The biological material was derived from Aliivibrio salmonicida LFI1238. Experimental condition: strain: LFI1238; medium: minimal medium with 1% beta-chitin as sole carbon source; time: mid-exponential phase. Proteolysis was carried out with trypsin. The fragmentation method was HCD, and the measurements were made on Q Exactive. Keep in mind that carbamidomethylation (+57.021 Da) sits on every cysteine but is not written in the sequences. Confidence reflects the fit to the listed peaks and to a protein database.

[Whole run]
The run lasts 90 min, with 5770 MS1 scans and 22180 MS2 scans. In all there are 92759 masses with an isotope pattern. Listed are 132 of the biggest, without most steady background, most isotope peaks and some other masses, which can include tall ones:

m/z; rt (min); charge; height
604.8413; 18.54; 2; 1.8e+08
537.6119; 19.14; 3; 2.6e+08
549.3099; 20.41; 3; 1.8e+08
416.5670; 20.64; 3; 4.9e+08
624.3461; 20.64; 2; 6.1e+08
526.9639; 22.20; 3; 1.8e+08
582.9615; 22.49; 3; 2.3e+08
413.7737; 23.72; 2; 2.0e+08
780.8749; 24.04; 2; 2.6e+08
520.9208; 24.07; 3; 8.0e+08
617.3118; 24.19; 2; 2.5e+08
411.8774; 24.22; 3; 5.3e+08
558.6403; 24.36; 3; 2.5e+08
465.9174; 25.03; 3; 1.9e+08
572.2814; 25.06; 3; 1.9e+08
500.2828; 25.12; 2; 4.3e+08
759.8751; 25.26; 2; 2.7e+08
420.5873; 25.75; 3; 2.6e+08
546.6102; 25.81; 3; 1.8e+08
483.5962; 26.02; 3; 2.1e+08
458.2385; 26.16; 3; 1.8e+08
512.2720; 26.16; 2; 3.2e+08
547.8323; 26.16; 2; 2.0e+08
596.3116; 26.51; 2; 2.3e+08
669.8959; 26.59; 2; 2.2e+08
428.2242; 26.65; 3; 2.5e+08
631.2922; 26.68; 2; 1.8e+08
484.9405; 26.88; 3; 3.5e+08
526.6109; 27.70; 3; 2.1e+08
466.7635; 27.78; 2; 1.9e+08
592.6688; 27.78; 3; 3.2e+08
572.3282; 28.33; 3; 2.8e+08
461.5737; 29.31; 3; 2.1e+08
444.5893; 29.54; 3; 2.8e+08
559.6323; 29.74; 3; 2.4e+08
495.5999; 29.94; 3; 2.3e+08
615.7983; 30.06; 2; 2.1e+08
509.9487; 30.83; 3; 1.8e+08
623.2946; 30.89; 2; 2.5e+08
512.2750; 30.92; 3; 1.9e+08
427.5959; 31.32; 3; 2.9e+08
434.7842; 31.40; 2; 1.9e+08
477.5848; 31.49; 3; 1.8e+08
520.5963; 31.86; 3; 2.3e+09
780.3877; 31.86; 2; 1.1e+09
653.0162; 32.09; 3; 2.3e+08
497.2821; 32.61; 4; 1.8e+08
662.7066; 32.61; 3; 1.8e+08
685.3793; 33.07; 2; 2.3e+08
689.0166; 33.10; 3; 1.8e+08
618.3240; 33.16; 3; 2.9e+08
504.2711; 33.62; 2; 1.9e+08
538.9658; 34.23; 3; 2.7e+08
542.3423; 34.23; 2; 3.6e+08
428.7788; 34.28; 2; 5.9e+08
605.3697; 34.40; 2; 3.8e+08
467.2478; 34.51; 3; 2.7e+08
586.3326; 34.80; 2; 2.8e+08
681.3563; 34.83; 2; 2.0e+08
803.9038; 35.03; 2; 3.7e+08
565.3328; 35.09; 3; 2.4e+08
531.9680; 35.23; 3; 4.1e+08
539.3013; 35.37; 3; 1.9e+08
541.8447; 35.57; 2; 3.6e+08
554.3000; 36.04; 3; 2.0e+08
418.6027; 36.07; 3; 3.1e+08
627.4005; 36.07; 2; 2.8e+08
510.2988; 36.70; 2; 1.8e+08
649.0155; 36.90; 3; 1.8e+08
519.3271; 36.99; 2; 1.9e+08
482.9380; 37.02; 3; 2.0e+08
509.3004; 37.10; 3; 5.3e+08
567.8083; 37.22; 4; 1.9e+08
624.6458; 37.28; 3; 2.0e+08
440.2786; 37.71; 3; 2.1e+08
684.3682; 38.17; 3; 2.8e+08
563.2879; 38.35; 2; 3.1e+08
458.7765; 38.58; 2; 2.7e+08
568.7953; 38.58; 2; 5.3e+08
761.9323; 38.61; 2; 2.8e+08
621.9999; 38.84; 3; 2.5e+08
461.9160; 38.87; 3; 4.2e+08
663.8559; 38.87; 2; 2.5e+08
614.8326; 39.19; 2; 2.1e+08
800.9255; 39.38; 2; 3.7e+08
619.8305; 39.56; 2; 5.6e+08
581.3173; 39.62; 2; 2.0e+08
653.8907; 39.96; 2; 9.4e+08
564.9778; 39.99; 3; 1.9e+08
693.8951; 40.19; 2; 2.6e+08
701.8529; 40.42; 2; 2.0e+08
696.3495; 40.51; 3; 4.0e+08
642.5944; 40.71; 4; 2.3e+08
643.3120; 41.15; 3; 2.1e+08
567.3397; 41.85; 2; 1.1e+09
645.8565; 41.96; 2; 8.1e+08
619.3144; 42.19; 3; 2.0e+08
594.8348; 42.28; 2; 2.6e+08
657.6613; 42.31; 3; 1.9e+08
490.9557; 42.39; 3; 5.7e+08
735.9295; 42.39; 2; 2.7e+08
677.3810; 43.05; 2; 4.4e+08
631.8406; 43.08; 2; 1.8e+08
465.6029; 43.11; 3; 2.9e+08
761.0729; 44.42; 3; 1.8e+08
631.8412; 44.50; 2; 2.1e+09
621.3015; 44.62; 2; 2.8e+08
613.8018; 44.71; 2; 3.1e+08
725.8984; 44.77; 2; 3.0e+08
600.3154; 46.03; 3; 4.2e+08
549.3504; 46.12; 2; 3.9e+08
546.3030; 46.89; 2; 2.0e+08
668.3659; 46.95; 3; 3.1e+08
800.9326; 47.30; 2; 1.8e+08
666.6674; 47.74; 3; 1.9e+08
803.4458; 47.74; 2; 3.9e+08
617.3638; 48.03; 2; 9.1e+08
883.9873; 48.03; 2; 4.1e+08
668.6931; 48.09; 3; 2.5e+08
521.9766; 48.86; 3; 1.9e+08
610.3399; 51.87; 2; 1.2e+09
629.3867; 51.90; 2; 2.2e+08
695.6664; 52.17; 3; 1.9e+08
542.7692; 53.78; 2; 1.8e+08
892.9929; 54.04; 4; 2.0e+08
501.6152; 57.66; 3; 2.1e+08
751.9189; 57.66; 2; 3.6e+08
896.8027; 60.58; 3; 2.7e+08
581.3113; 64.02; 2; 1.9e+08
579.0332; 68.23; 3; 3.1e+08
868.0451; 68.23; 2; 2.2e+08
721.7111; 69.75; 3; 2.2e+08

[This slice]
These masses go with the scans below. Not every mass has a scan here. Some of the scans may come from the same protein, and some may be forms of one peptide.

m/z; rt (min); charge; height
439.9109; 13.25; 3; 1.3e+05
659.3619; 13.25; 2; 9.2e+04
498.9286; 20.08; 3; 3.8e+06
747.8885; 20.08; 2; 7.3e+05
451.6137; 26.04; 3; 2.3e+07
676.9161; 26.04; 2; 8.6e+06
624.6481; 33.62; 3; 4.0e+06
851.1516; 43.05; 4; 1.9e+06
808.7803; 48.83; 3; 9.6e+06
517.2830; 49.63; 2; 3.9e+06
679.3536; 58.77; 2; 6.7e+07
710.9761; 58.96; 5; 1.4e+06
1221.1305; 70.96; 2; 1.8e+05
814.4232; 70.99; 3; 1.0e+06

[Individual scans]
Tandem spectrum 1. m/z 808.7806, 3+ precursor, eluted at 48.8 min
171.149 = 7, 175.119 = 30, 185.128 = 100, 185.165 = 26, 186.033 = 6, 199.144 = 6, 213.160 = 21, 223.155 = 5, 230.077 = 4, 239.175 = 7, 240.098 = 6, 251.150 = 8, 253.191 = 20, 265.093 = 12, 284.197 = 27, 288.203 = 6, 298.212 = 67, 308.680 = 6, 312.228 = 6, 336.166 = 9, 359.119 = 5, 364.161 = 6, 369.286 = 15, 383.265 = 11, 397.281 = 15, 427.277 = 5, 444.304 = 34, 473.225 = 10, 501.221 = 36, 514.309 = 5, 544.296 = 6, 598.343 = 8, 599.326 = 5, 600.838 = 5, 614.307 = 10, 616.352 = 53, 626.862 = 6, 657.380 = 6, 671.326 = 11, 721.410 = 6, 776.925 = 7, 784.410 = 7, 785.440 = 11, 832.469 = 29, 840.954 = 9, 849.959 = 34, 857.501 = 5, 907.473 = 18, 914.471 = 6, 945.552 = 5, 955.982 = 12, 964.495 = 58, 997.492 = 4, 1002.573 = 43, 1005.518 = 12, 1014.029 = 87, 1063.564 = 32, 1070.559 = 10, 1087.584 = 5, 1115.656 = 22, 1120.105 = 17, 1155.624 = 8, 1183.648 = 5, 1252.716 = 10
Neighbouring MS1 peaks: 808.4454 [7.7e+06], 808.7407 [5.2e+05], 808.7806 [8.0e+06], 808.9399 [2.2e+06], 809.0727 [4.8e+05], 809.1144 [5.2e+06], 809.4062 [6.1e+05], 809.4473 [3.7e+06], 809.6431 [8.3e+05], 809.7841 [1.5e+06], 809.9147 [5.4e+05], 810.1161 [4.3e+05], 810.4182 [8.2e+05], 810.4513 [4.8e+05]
Best candidate: IALVVNDEQQLLGVVTDGDIRR selected as M+1
Posterior probability: 0.99
What each peak is: 175.119: y1+, 444.304: y3+, 616.352: y5+, 308.680: y5++, 1087.584: y10+, 544.296: y10++, 600.838: y11++, 657.380: y12++, 721.410: y13++, 785.440: y14++, 849.959: y15++, 907.473: y16++, 964.495: y17++, 1014.029: y18++, 1063.564: y19++, 1120.105: y20++, 1155.624: y21++, 185.128: b2+, 298.212: b3+, 397.281: b4+, 427.277: y3-NH3+, 598.343: y5-H2O+, 599.326: y5-NH3+, 914.471: y8-NH3+, 1070.559: y10-NH3+, 1183.648: y11-NH3+, 776.925: y14-NH3++, 840.954: y15-H2O++, 955.982: y17-NH3++, 1005.518: y18-NH3++, 369.286: a4+, 171.149: int. VV-CO, 185.165: int. LV-CO, 199.144: int. VV, 213.160: int. LV, 230.077: int. ND, 284.197: int. ALV, 312.228: int. LVV, 359.119: int. NDE, 383.265: int. ALVV

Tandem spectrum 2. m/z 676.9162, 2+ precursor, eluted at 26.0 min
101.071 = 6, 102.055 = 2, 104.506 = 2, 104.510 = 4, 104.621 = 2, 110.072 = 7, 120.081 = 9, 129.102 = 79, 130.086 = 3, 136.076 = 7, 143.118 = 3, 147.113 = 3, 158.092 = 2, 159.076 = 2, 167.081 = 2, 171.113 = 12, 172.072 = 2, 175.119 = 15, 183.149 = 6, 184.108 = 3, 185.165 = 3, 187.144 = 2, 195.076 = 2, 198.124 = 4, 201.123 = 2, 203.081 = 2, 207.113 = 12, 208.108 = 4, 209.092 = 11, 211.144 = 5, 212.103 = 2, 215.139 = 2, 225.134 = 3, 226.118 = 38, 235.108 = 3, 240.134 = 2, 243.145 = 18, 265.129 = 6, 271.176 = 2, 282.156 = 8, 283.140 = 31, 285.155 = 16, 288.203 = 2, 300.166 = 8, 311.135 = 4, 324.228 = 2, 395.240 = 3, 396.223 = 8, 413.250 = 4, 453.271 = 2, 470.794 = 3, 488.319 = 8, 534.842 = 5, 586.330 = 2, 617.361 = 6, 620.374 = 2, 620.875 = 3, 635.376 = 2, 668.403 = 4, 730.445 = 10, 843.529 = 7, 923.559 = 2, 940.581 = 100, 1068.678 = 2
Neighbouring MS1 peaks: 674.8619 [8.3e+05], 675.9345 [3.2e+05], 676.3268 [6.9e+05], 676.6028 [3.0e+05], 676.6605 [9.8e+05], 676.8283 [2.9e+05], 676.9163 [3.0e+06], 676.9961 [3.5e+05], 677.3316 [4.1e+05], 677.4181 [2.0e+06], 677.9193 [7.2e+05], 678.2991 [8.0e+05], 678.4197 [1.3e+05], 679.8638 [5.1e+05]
Best candidate: IGNKPILETVIR
Posterior probability: 0.99
What each peak is: 175.119: y1+, 288.203: y2+, 488.319: y4+, 617.361: y5+, 730.445: y6+, 843.529: y7+, 940.581: y8+, 470.794: y8++, 1068.678: y9+, 534.842: y9++, 620.374: y11++, 171.113: b2+, 285.155: b3+, 413.250: b4+, 158.092: y1-NH3+, 271.176: y2-NH3+, 923.559: y8-NH3+, 395.240: b4-H2O+, 396.223: b4-NH3+, 143.118: a2+, 668.403: p-NH3++, 172.072: int. GN, 183.149: int. PI-CO, 201.123: int. TV, 211.144: int. PI, 243.145: int. NK, 300.166: int. GNK, 324.228: int. PIL, 453.271: int. PILE, 102.055: immonium E, 620.875: y11++ isotope

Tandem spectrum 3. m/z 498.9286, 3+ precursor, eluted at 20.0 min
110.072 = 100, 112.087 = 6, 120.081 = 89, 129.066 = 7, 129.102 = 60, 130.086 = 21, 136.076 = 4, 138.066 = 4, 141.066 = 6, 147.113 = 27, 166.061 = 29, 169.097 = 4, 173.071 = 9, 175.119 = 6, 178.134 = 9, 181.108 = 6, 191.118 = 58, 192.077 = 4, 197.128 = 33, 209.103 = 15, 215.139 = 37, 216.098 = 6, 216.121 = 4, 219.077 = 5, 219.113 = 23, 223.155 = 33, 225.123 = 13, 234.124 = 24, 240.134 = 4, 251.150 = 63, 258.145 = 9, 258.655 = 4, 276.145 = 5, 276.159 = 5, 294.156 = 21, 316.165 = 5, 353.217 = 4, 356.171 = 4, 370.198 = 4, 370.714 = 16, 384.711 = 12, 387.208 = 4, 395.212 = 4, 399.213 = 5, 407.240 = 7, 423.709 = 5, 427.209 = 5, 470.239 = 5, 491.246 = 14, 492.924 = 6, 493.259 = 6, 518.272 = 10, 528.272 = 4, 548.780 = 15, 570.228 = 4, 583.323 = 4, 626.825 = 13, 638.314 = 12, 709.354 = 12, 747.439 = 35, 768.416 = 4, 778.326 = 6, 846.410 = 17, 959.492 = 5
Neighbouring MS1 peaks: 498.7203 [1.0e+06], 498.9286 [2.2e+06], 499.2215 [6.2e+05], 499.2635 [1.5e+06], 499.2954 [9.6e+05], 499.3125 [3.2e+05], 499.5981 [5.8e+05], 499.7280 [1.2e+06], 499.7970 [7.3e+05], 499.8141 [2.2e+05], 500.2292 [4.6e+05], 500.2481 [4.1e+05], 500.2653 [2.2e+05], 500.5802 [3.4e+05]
Best candidate: ELGVHIHAFSQEK
Posterior probability: 0.99
What each peak is: 147.113: y1+, 276.159: y2+, 491.246: y4+, 638.314: y5+, 709.354: y6+, 846.410: y7+, 423.709: y7++, 959.492: y8+, 548.780: y9++, 399.213: y10+++, 626.825: y11++, 129.102: y1-H2O+, 130.086: y1-NH3+, 258.145: y2-H2O+, 225.123: b2-H2O+, 518.272: b5-H2O+, 768.416: b7-H2O+, 384.711: b7-H2O++, 215.139: a2+, 492.924: p-H2O+++, 181.108: int. HA-CO, 191.118: int. AF-CO, 209.103: int. HA, 216.098: int. SQ, 219.113: int. AF, 223.155: int. HI-CO, 251.150: int. HI, 294.156: int. GVH, 356.171: int. HAF, 407.240: int. LGVH, 110.072: immonium H, 120.081: immonium F, 493.259: p-H2O+++ isotope

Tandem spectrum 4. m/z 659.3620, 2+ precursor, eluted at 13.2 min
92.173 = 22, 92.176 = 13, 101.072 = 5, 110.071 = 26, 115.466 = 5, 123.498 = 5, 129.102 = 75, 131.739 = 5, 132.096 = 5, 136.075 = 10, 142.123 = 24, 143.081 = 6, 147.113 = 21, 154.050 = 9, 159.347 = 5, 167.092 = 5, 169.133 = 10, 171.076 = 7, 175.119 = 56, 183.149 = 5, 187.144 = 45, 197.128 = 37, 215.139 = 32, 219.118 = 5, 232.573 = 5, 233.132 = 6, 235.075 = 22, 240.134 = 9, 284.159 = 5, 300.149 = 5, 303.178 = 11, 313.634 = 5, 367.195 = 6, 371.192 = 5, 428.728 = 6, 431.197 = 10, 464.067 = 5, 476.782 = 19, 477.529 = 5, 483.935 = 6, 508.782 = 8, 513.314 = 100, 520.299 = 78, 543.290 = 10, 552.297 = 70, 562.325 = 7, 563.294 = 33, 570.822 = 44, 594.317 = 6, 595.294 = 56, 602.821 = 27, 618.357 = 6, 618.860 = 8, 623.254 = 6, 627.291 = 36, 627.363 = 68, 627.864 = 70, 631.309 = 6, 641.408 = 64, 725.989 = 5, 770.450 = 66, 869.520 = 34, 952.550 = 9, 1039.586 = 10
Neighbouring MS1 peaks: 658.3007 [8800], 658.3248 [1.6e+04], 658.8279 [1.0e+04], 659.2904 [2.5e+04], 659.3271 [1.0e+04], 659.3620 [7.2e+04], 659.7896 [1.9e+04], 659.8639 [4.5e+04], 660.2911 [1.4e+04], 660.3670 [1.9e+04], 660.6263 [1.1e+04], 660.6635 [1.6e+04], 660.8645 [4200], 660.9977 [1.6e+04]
Best candidate: ITSM[Oxidation]VEKPIQR
Posterior probability: 0.99
What each peak is: 175.119: y1+, 303.178: y2+, 513.314: y4+, 641.408: y5+, 770.450: y6+, 869.520: y7+, 508.782: y8++, 552.297: y9++, 602.821: y10++, 215.139: b2+, 952.550: y8-CH4SO+, 476.782: y8-CH4SO++, 1039.586: y9-CH4SO+, 520.299: y9-CH4SO++, 543.290: y9-H2O++, 570.822: y10-CH4SO++, 197.128: b2-H2O+, 284.159: b3-H2O+, 431.197: b4-H2O+, 187.144: a2+, 627.363: p-CH4SO++, 235.075: int. SM[Oxidation], 101.072: immonium Q, 627.864: p-CH4SO++ isotope

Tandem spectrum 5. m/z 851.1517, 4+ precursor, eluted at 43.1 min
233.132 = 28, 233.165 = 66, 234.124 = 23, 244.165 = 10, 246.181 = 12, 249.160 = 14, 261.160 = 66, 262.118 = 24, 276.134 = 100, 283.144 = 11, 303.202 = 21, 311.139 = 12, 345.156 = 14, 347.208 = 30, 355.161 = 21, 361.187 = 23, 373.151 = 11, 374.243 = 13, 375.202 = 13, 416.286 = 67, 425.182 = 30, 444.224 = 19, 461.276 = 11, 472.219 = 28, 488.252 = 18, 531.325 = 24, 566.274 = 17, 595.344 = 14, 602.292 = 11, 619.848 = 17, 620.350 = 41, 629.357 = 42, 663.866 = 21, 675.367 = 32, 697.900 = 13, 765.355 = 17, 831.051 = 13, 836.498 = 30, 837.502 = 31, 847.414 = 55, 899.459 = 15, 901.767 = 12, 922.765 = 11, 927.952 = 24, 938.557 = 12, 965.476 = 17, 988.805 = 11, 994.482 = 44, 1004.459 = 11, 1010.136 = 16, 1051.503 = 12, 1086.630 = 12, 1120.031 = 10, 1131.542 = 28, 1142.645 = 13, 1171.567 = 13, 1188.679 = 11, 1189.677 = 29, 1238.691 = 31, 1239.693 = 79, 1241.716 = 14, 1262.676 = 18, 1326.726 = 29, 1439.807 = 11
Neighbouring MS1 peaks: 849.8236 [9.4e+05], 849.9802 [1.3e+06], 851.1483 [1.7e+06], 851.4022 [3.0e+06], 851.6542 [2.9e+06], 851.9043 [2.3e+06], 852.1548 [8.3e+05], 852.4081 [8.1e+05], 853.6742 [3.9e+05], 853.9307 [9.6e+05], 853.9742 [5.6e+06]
Best candidate: AGFVNFYISTHYM[Oxidation]PEQIQQHFGDGSDLGVK
Posterior probability: 0.90
What each peak is: 246.181: y2+, 303.202: y3+, 416.286: y4+, 675.367: y7+, 847.414: y9+, 994.482: y10+, 1131.542: y11+, 566.274: y11++, 927.952: y17++, 922.765: y24+++, 276.134: b3+, 375.202: b4+, 472.219: b5-NH3+, 347.208: a4+, 355.161: int. PEQ, 361.187: int. FVN, 425.182: int. NFY

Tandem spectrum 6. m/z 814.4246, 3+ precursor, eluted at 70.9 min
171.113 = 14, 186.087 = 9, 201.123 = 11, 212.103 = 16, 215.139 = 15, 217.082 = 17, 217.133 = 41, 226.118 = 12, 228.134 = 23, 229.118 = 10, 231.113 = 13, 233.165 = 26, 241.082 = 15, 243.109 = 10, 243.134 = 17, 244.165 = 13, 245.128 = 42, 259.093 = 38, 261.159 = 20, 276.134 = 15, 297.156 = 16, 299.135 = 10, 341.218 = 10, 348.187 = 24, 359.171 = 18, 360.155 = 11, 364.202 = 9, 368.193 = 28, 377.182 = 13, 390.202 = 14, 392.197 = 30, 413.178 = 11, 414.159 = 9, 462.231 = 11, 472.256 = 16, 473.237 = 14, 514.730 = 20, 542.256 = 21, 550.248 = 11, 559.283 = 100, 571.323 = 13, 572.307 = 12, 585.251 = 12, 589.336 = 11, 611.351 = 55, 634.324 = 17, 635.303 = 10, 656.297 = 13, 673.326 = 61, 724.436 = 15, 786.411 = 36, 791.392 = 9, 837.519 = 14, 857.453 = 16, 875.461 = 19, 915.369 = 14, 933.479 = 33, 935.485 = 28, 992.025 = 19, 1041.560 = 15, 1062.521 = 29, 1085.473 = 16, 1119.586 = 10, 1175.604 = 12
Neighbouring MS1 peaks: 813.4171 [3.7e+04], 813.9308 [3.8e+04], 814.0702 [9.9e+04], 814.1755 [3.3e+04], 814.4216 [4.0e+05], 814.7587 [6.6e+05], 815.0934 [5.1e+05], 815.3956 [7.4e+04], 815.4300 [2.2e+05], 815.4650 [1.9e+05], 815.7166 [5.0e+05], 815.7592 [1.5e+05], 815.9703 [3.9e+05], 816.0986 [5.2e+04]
Best candidate: QFTIVQSAPFFLEFLNPNSNK
Posterior probability: 0.99
What each peak is: 261.159: y2+, 348.187: y3+, 462.231: y4+, 559.283: y5+, 673.326: y6+, 786.411: y7+, 933.479: y8+, 1062.521: y9+, 1175.604: y10+, 276.134: b2+, 377.182: b3+, 589.336: b5+, 875.461: b8+, 1119.586: b10+, 542.256: y5-NH3+, 656.297: y6-NH3+, 359.171: b3-H2O+, 360.155: b3-NH3+, 472.256: b4-H2O+, 473.237: b4-NH3+, 571.323: b5-H2O+, 572.307: b5-NH3+, 857.453: b8-H2O+, 212.103: int. NP, 215.139: int. TI, 217.133: int. PF-CO, 228.134: int. VQ, 243.134: int. LE, 245.128: int. PF, 299.135: int. PNS, 341.218: int. IVQ, 390.202: int. FLE, 392.197: int. PFF, 413.178: int. NPNS, 634.324: int. PFFLE

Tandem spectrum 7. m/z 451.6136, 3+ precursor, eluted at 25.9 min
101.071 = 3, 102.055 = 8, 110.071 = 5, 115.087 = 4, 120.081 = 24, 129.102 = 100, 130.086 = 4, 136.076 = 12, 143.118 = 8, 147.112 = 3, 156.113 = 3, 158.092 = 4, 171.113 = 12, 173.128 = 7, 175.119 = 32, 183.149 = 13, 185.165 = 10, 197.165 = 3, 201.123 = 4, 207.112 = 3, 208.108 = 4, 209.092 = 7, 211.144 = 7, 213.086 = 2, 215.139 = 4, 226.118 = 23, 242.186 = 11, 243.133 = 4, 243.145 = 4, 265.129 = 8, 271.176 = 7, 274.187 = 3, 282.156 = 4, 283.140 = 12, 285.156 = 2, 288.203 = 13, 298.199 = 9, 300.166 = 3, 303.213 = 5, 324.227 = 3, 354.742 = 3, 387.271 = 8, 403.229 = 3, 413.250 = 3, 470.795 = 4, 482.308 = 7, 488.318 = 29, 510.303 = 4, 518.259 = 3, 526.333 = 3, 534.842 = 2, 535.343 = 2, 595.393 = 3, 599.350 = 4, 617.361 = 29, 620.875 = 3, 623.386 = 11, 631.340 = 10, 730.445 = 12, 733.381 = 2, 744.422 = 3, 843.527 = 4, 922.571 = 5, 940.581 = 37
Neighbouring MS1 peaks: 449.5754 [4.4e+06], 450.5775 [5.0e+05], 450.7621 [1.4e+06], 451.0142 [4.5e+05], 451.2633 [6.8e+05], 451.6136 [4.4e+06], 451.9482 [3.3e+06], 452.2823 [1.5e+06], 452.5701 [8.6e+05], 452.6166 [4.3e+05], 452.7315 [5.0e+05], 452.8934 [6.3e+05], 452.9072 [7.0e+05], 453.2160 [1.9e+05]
Same neutral mass as scan 2, in a different charge state and at about the same time. The peaks in common include scan 2's y2+, y4+, y5+, y6+, y7+, y8+, y8++ and y9++.
Best candidate: IGNKPILETVIR
Posterior probability: 0.99
What each peak is: 175.119: y1+, 288.203: y2+, 387.271: y3+, 488.318: y4+, 617.361: y5+, 730.445: y6+, 843.527: y7+, 940.581: y8+, 470.795: y8++, 534.842: y9++, 171.113: b2+, 285.156: b3+, 413.250: b4+, 510.303: b5+, 623.386: b6+, 158.092: y1-NH3+, 271.176: y2-NH3+, 599.350: y5-H2O+, 922.571: y8-H2O+, 526.333: y9-NH3++, 143.118: a2+, 482.308: a5+, 595.393: a6+, 300.166: int. GNK, 324.227: int. PIL, 102.055: immonium E, 535.343: y9++ isotope

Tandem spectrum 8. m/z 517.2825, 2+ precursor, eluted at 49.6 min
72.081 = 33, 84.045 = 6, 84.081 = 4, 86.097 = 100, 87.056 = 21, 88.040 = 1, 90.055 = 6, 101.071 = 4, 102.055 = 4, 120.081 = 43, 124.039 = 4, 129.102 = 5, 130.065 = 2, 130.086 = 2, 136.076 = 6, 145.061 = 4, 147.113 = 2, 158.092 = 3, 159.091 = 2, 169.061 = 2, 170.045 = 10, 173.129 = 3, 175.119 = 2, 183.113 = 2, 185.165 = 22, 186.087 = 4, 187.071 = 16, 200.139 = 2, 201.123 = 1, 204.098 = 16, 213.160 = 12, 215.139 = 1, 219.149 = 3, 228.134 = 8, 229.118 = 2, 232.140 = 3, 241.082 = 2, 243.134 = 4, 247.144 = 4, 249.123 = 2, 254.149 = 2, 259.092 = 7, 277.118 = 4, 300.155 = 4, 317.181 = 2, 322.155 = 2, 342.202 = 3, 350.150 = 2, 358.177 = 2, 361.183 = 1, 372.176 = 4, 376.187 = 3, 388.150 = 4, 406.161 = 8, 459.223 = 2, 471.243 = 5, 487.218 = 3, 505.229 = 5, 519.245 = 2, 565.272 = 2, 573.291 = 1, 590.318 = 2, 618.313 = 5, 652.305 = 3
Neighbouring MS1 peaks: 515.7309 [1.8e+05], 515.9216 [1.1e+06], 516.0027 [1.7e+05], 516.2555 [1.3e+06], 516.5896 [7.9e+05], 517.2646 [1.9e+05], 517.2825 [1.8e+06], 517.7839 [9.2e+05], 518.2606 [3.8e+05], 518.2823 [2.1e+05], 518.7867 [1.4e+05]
Best candidate: VIEEFVLNA
Posterior probability: 0.99
What each peak is: 90.055: y1+, 204.098: y2+, 317.181: y3+, 213.160: b2+, 342.202: b3+, 471.243: b4+, 618.313: b5+, 186.087: y2-H2O+, 187.071: y2-NH3+, 300.155: y3-NH3+, 185.165: a2+, 590.318: a5+, 200.139: int. LN-CO, 215.139: int. IE-CO, 219.149: int. FV-CO, 228.134: int. LN, 241.082: int. EE-H2O, 243.134: int. IE, 247.144: int. FV, 249.123: int. EF-CO, 259.092: int. EE, 277.118: int. EF, 358.177: int. EFV-H2O, 372.176: int. IEE, 376.187: int. EFV, 388.150: int. EEF-H2O, 406.161: int. EEF, 505.229: int. EEFV, 519.245: int. IEEF, 72.081: immonium V, 84.045: immonium E-H2O, 86.097: immonium L/I, 87.056: immonium N, 102.055: immonium E, 120.081: immonium F

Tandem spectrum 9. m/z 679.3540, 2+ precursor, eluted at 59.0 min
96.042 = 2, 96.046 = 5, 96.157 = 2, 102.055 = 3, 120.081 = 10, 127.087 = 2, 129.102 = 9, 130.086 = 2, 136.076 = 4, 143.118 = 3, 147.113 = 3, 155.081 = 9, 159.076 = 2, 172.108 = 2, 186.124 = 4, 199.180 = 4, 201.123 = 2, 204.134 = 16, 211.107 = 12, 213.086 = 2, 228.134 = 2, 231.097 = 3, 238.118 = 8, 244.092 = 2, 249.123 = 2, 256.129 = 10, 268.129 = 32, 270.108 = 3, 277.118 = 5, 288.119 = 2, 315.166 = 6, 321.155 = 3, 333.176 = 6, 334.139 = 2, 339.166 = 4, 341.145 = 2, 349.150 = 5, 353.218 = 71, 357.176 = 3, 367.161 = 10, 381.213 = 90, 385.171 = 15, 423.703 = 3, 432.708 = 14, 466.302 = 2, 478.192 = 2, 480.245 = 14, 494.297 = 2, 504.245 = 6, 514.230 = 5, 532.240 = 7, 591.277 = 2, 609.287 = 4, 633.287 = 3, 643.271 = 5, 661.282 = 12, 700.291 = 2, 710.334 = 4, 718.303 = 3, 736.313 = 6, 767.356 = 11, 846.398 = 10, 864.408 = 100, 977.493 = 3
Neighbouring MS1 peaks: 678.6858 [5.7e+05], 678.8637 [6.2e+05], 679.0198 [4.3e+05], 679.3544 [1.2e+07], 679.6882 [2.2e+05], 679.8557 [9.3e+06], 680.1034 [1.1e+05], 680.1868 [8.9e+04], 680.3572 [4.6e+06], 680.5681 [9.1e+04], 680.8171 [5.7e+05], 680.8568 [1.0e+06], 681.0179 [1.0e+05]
Best candidate: no confident match

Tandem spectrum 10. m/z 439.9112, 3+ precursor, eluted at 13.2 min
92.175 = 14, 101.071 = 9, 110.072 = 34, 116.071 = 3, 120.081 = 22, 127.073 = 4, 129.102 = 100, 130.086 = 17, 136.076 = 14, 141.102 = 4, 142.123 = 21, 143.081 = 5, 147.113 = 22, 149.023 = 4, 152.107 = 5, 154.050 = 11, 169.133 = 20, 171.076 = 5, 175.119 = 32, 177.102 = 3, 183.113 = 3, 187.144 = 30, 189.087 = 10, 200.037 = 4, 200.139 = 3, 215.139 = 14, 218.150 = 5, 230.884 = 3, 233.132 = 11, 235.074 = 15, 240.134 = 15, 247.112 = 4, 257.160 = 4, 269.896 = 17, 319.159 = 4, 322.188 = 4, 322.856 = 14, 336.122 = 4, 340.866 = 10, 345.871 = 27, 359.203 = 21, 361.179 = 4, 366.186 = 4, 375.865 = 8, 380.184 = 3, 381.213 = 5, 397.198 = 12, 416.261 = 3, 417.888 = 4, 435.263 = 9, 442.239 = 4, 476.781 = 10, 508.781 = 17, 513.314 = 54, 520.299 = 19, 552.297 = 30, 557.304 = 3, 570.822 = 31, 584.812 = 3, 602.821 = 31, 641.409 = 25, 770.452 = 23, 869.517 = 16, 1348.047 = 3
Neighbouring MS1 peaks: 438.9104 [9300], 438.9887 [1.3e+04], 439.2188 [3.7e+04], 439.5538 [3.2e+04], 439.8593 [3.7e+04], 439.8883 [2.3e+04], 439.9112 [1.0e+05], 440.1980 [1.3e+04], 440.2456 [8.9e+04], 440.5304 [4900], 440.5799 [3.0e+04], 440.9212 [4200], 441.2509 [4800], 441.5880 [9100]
Same neutral mass as scan 4, at another charge and at about the same time. Recurring here: scan 4's y1+, y4+, y5+, y6+, y7+, y8++, y9++ and y10++.
Best candidate: ITSM[Oxidation]VEKPIQR
Posterior probability: 0.99
What each peak is: 175.119: y1+, 416.261: y3+, 513.314: y4+, 257.160: y4++, 641.409: y5+, 770.452: y6+, 869.517: y7+, 435.263: y7++, 508.781: y8++, 552.297: y9++, 602.821: y10++, 215.139: b2+, 476.781: y8-CH4SO++, 520.299: y9-CH4SO++, 570.822: y10-CH4SO++, 187.144: a2+, 336.122: int. TSM[Oxidation], 101.071: immonium Q

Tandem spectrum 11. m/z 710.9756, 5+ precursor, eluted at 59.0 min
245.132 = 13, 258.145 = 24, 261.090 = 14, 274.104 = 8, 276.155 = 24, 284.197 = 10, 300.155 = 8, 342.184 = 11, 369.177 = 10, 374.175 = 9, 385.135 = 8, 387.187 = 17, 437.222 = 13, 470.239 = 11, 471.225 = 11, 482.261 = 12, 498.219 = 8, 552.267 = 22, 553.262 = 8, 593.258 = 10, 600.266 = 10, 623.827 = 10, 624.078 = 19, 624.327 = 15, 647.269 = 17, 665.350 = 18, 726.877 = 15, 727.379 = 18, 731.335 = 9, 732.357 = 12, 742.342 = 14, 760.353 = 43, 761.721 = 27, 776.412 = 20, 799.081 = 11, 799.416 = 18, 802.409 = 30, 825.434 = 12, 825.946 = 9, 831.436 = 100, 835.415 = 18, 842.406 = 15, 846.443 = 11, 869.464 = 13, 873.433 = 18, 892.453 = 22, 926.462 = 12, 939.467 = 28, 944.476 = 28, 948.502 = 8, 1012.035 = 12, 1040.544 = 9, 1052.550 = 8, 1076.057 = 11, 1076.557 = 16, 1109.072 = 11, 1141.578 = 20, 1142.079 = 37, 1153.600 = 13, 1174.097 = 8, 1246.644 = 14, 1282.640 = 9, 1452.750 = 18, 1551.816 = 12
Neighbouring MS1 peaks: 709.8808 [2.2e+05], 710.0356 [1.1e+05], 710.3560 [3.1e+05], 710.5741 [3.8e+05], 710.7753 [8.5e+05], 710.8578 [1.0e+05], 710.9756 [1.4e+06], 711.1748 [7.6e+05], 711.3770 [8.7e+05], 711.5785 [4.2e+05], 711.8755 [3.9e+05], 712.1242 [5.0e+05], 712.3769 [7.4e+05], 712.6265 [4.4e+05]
Best candidate: LMESEGILAIPLMEENKVVGLETLHHLFEEK selected as M+2
Posterior probability: 0.99
What each peak is: 276.155: y2+, 552.267: y4+, 665.350: y5+, 802.409: y6+, 939.467: y7+, 470.239: y7++, 1052.550: y8+, 1153.600: y9+, 1282.640: y10+, 1452.750: y12+, 726.877: y12++, 1551.816: y13+, 776.412: y13++, 825.946: y14++, 1076.057: y18++, 1141.578: y19++, 799.081: y20+++, 1246.644: y21++, 831.436: y21+++, 245.132: b2+, 374.175: b3+, 647.269: b6+, 760.353: b7+, 873.433: b8+, 944.476: b9+, 258.145: y2-H2O+, 387.187: y3-H2O+, 742.342: b7-H2O+, 926.462: b9-H2O+, 1040.544: b19-NH3++, 732.357: a7+, 261.090: int. ME, 274.104: int. SEG, 284.197: int. GIL, 300.155: int. EGI, 342.184: int. PLM, 471.225: int. PLME, 600.266: int. PLMEE, 727.379: y12++ isotope, 799.416: y20+++ isotope, 1076.557: y18++ isotope, 1142.079: y19++ isotope

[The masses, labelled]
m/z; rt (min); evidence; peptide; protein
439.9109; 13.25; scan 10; ITSM[Oxidation]VEKPIQR; Nucleotidyl transferase (B6EPC4)
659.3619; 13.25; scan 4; ITSM[Oxidation]VEKPIQR; Nucleotidyl transferase (B6EPC4)
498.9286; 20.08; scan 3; ELGVHIHAFSQEK; yidA
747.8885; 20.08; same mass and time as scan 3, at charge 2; ELGVHIHAFSQEK; yidA
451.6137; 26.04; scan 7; IGNKPILETVIR; Nucleotidyl transferase (B6EPC4)
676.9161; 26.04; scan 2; IGNKPILETVIR; Nucleotidyl transferase (B6EPC4)
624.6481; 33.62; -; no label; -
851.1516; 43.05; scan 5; AGFVNFYISTHYM[Oxidation]PEQIQQHFGDGSDLGVK; Nucleotidyl transferase (B6EPC4)
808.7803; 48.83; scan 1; IALVVNDEQQLLGVVTDGDIRR selected as M+1; Nucleotidyl transferase (B6EPC4)
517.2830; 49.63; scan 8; VIEEFVLNA; yidA
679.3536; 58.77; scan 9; no label; -
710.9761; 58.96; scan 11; LMESEGILAIPLMEENKVVGLETLHHLFEEK selected as M+2; Nucleotidyl transferase (B6EPC4)
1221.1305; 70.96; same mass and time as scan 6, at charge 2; QFTIVQSAPFFLEFLNPNSNK; yidA
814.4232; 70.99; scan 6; QFTIVQSAPFFLEFLNPNSNK; yidA

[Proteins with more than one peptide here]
- Scans 1, 2, 4, 5, 7, 10 and 11: 5 peptides of Nucleotidyl transferase (VSAL_I0167, B6EPC4). These scans cover residues 30-51, 86-116, 147-158, 163-192 and 271-281 of its 352 residues.
- Scans 3, 6 and 8: 3 peptides of Phosphatase (yidA, B6EQW3). These scans cover residues 101-113, 175-195 and 261-269 of its 269 residues.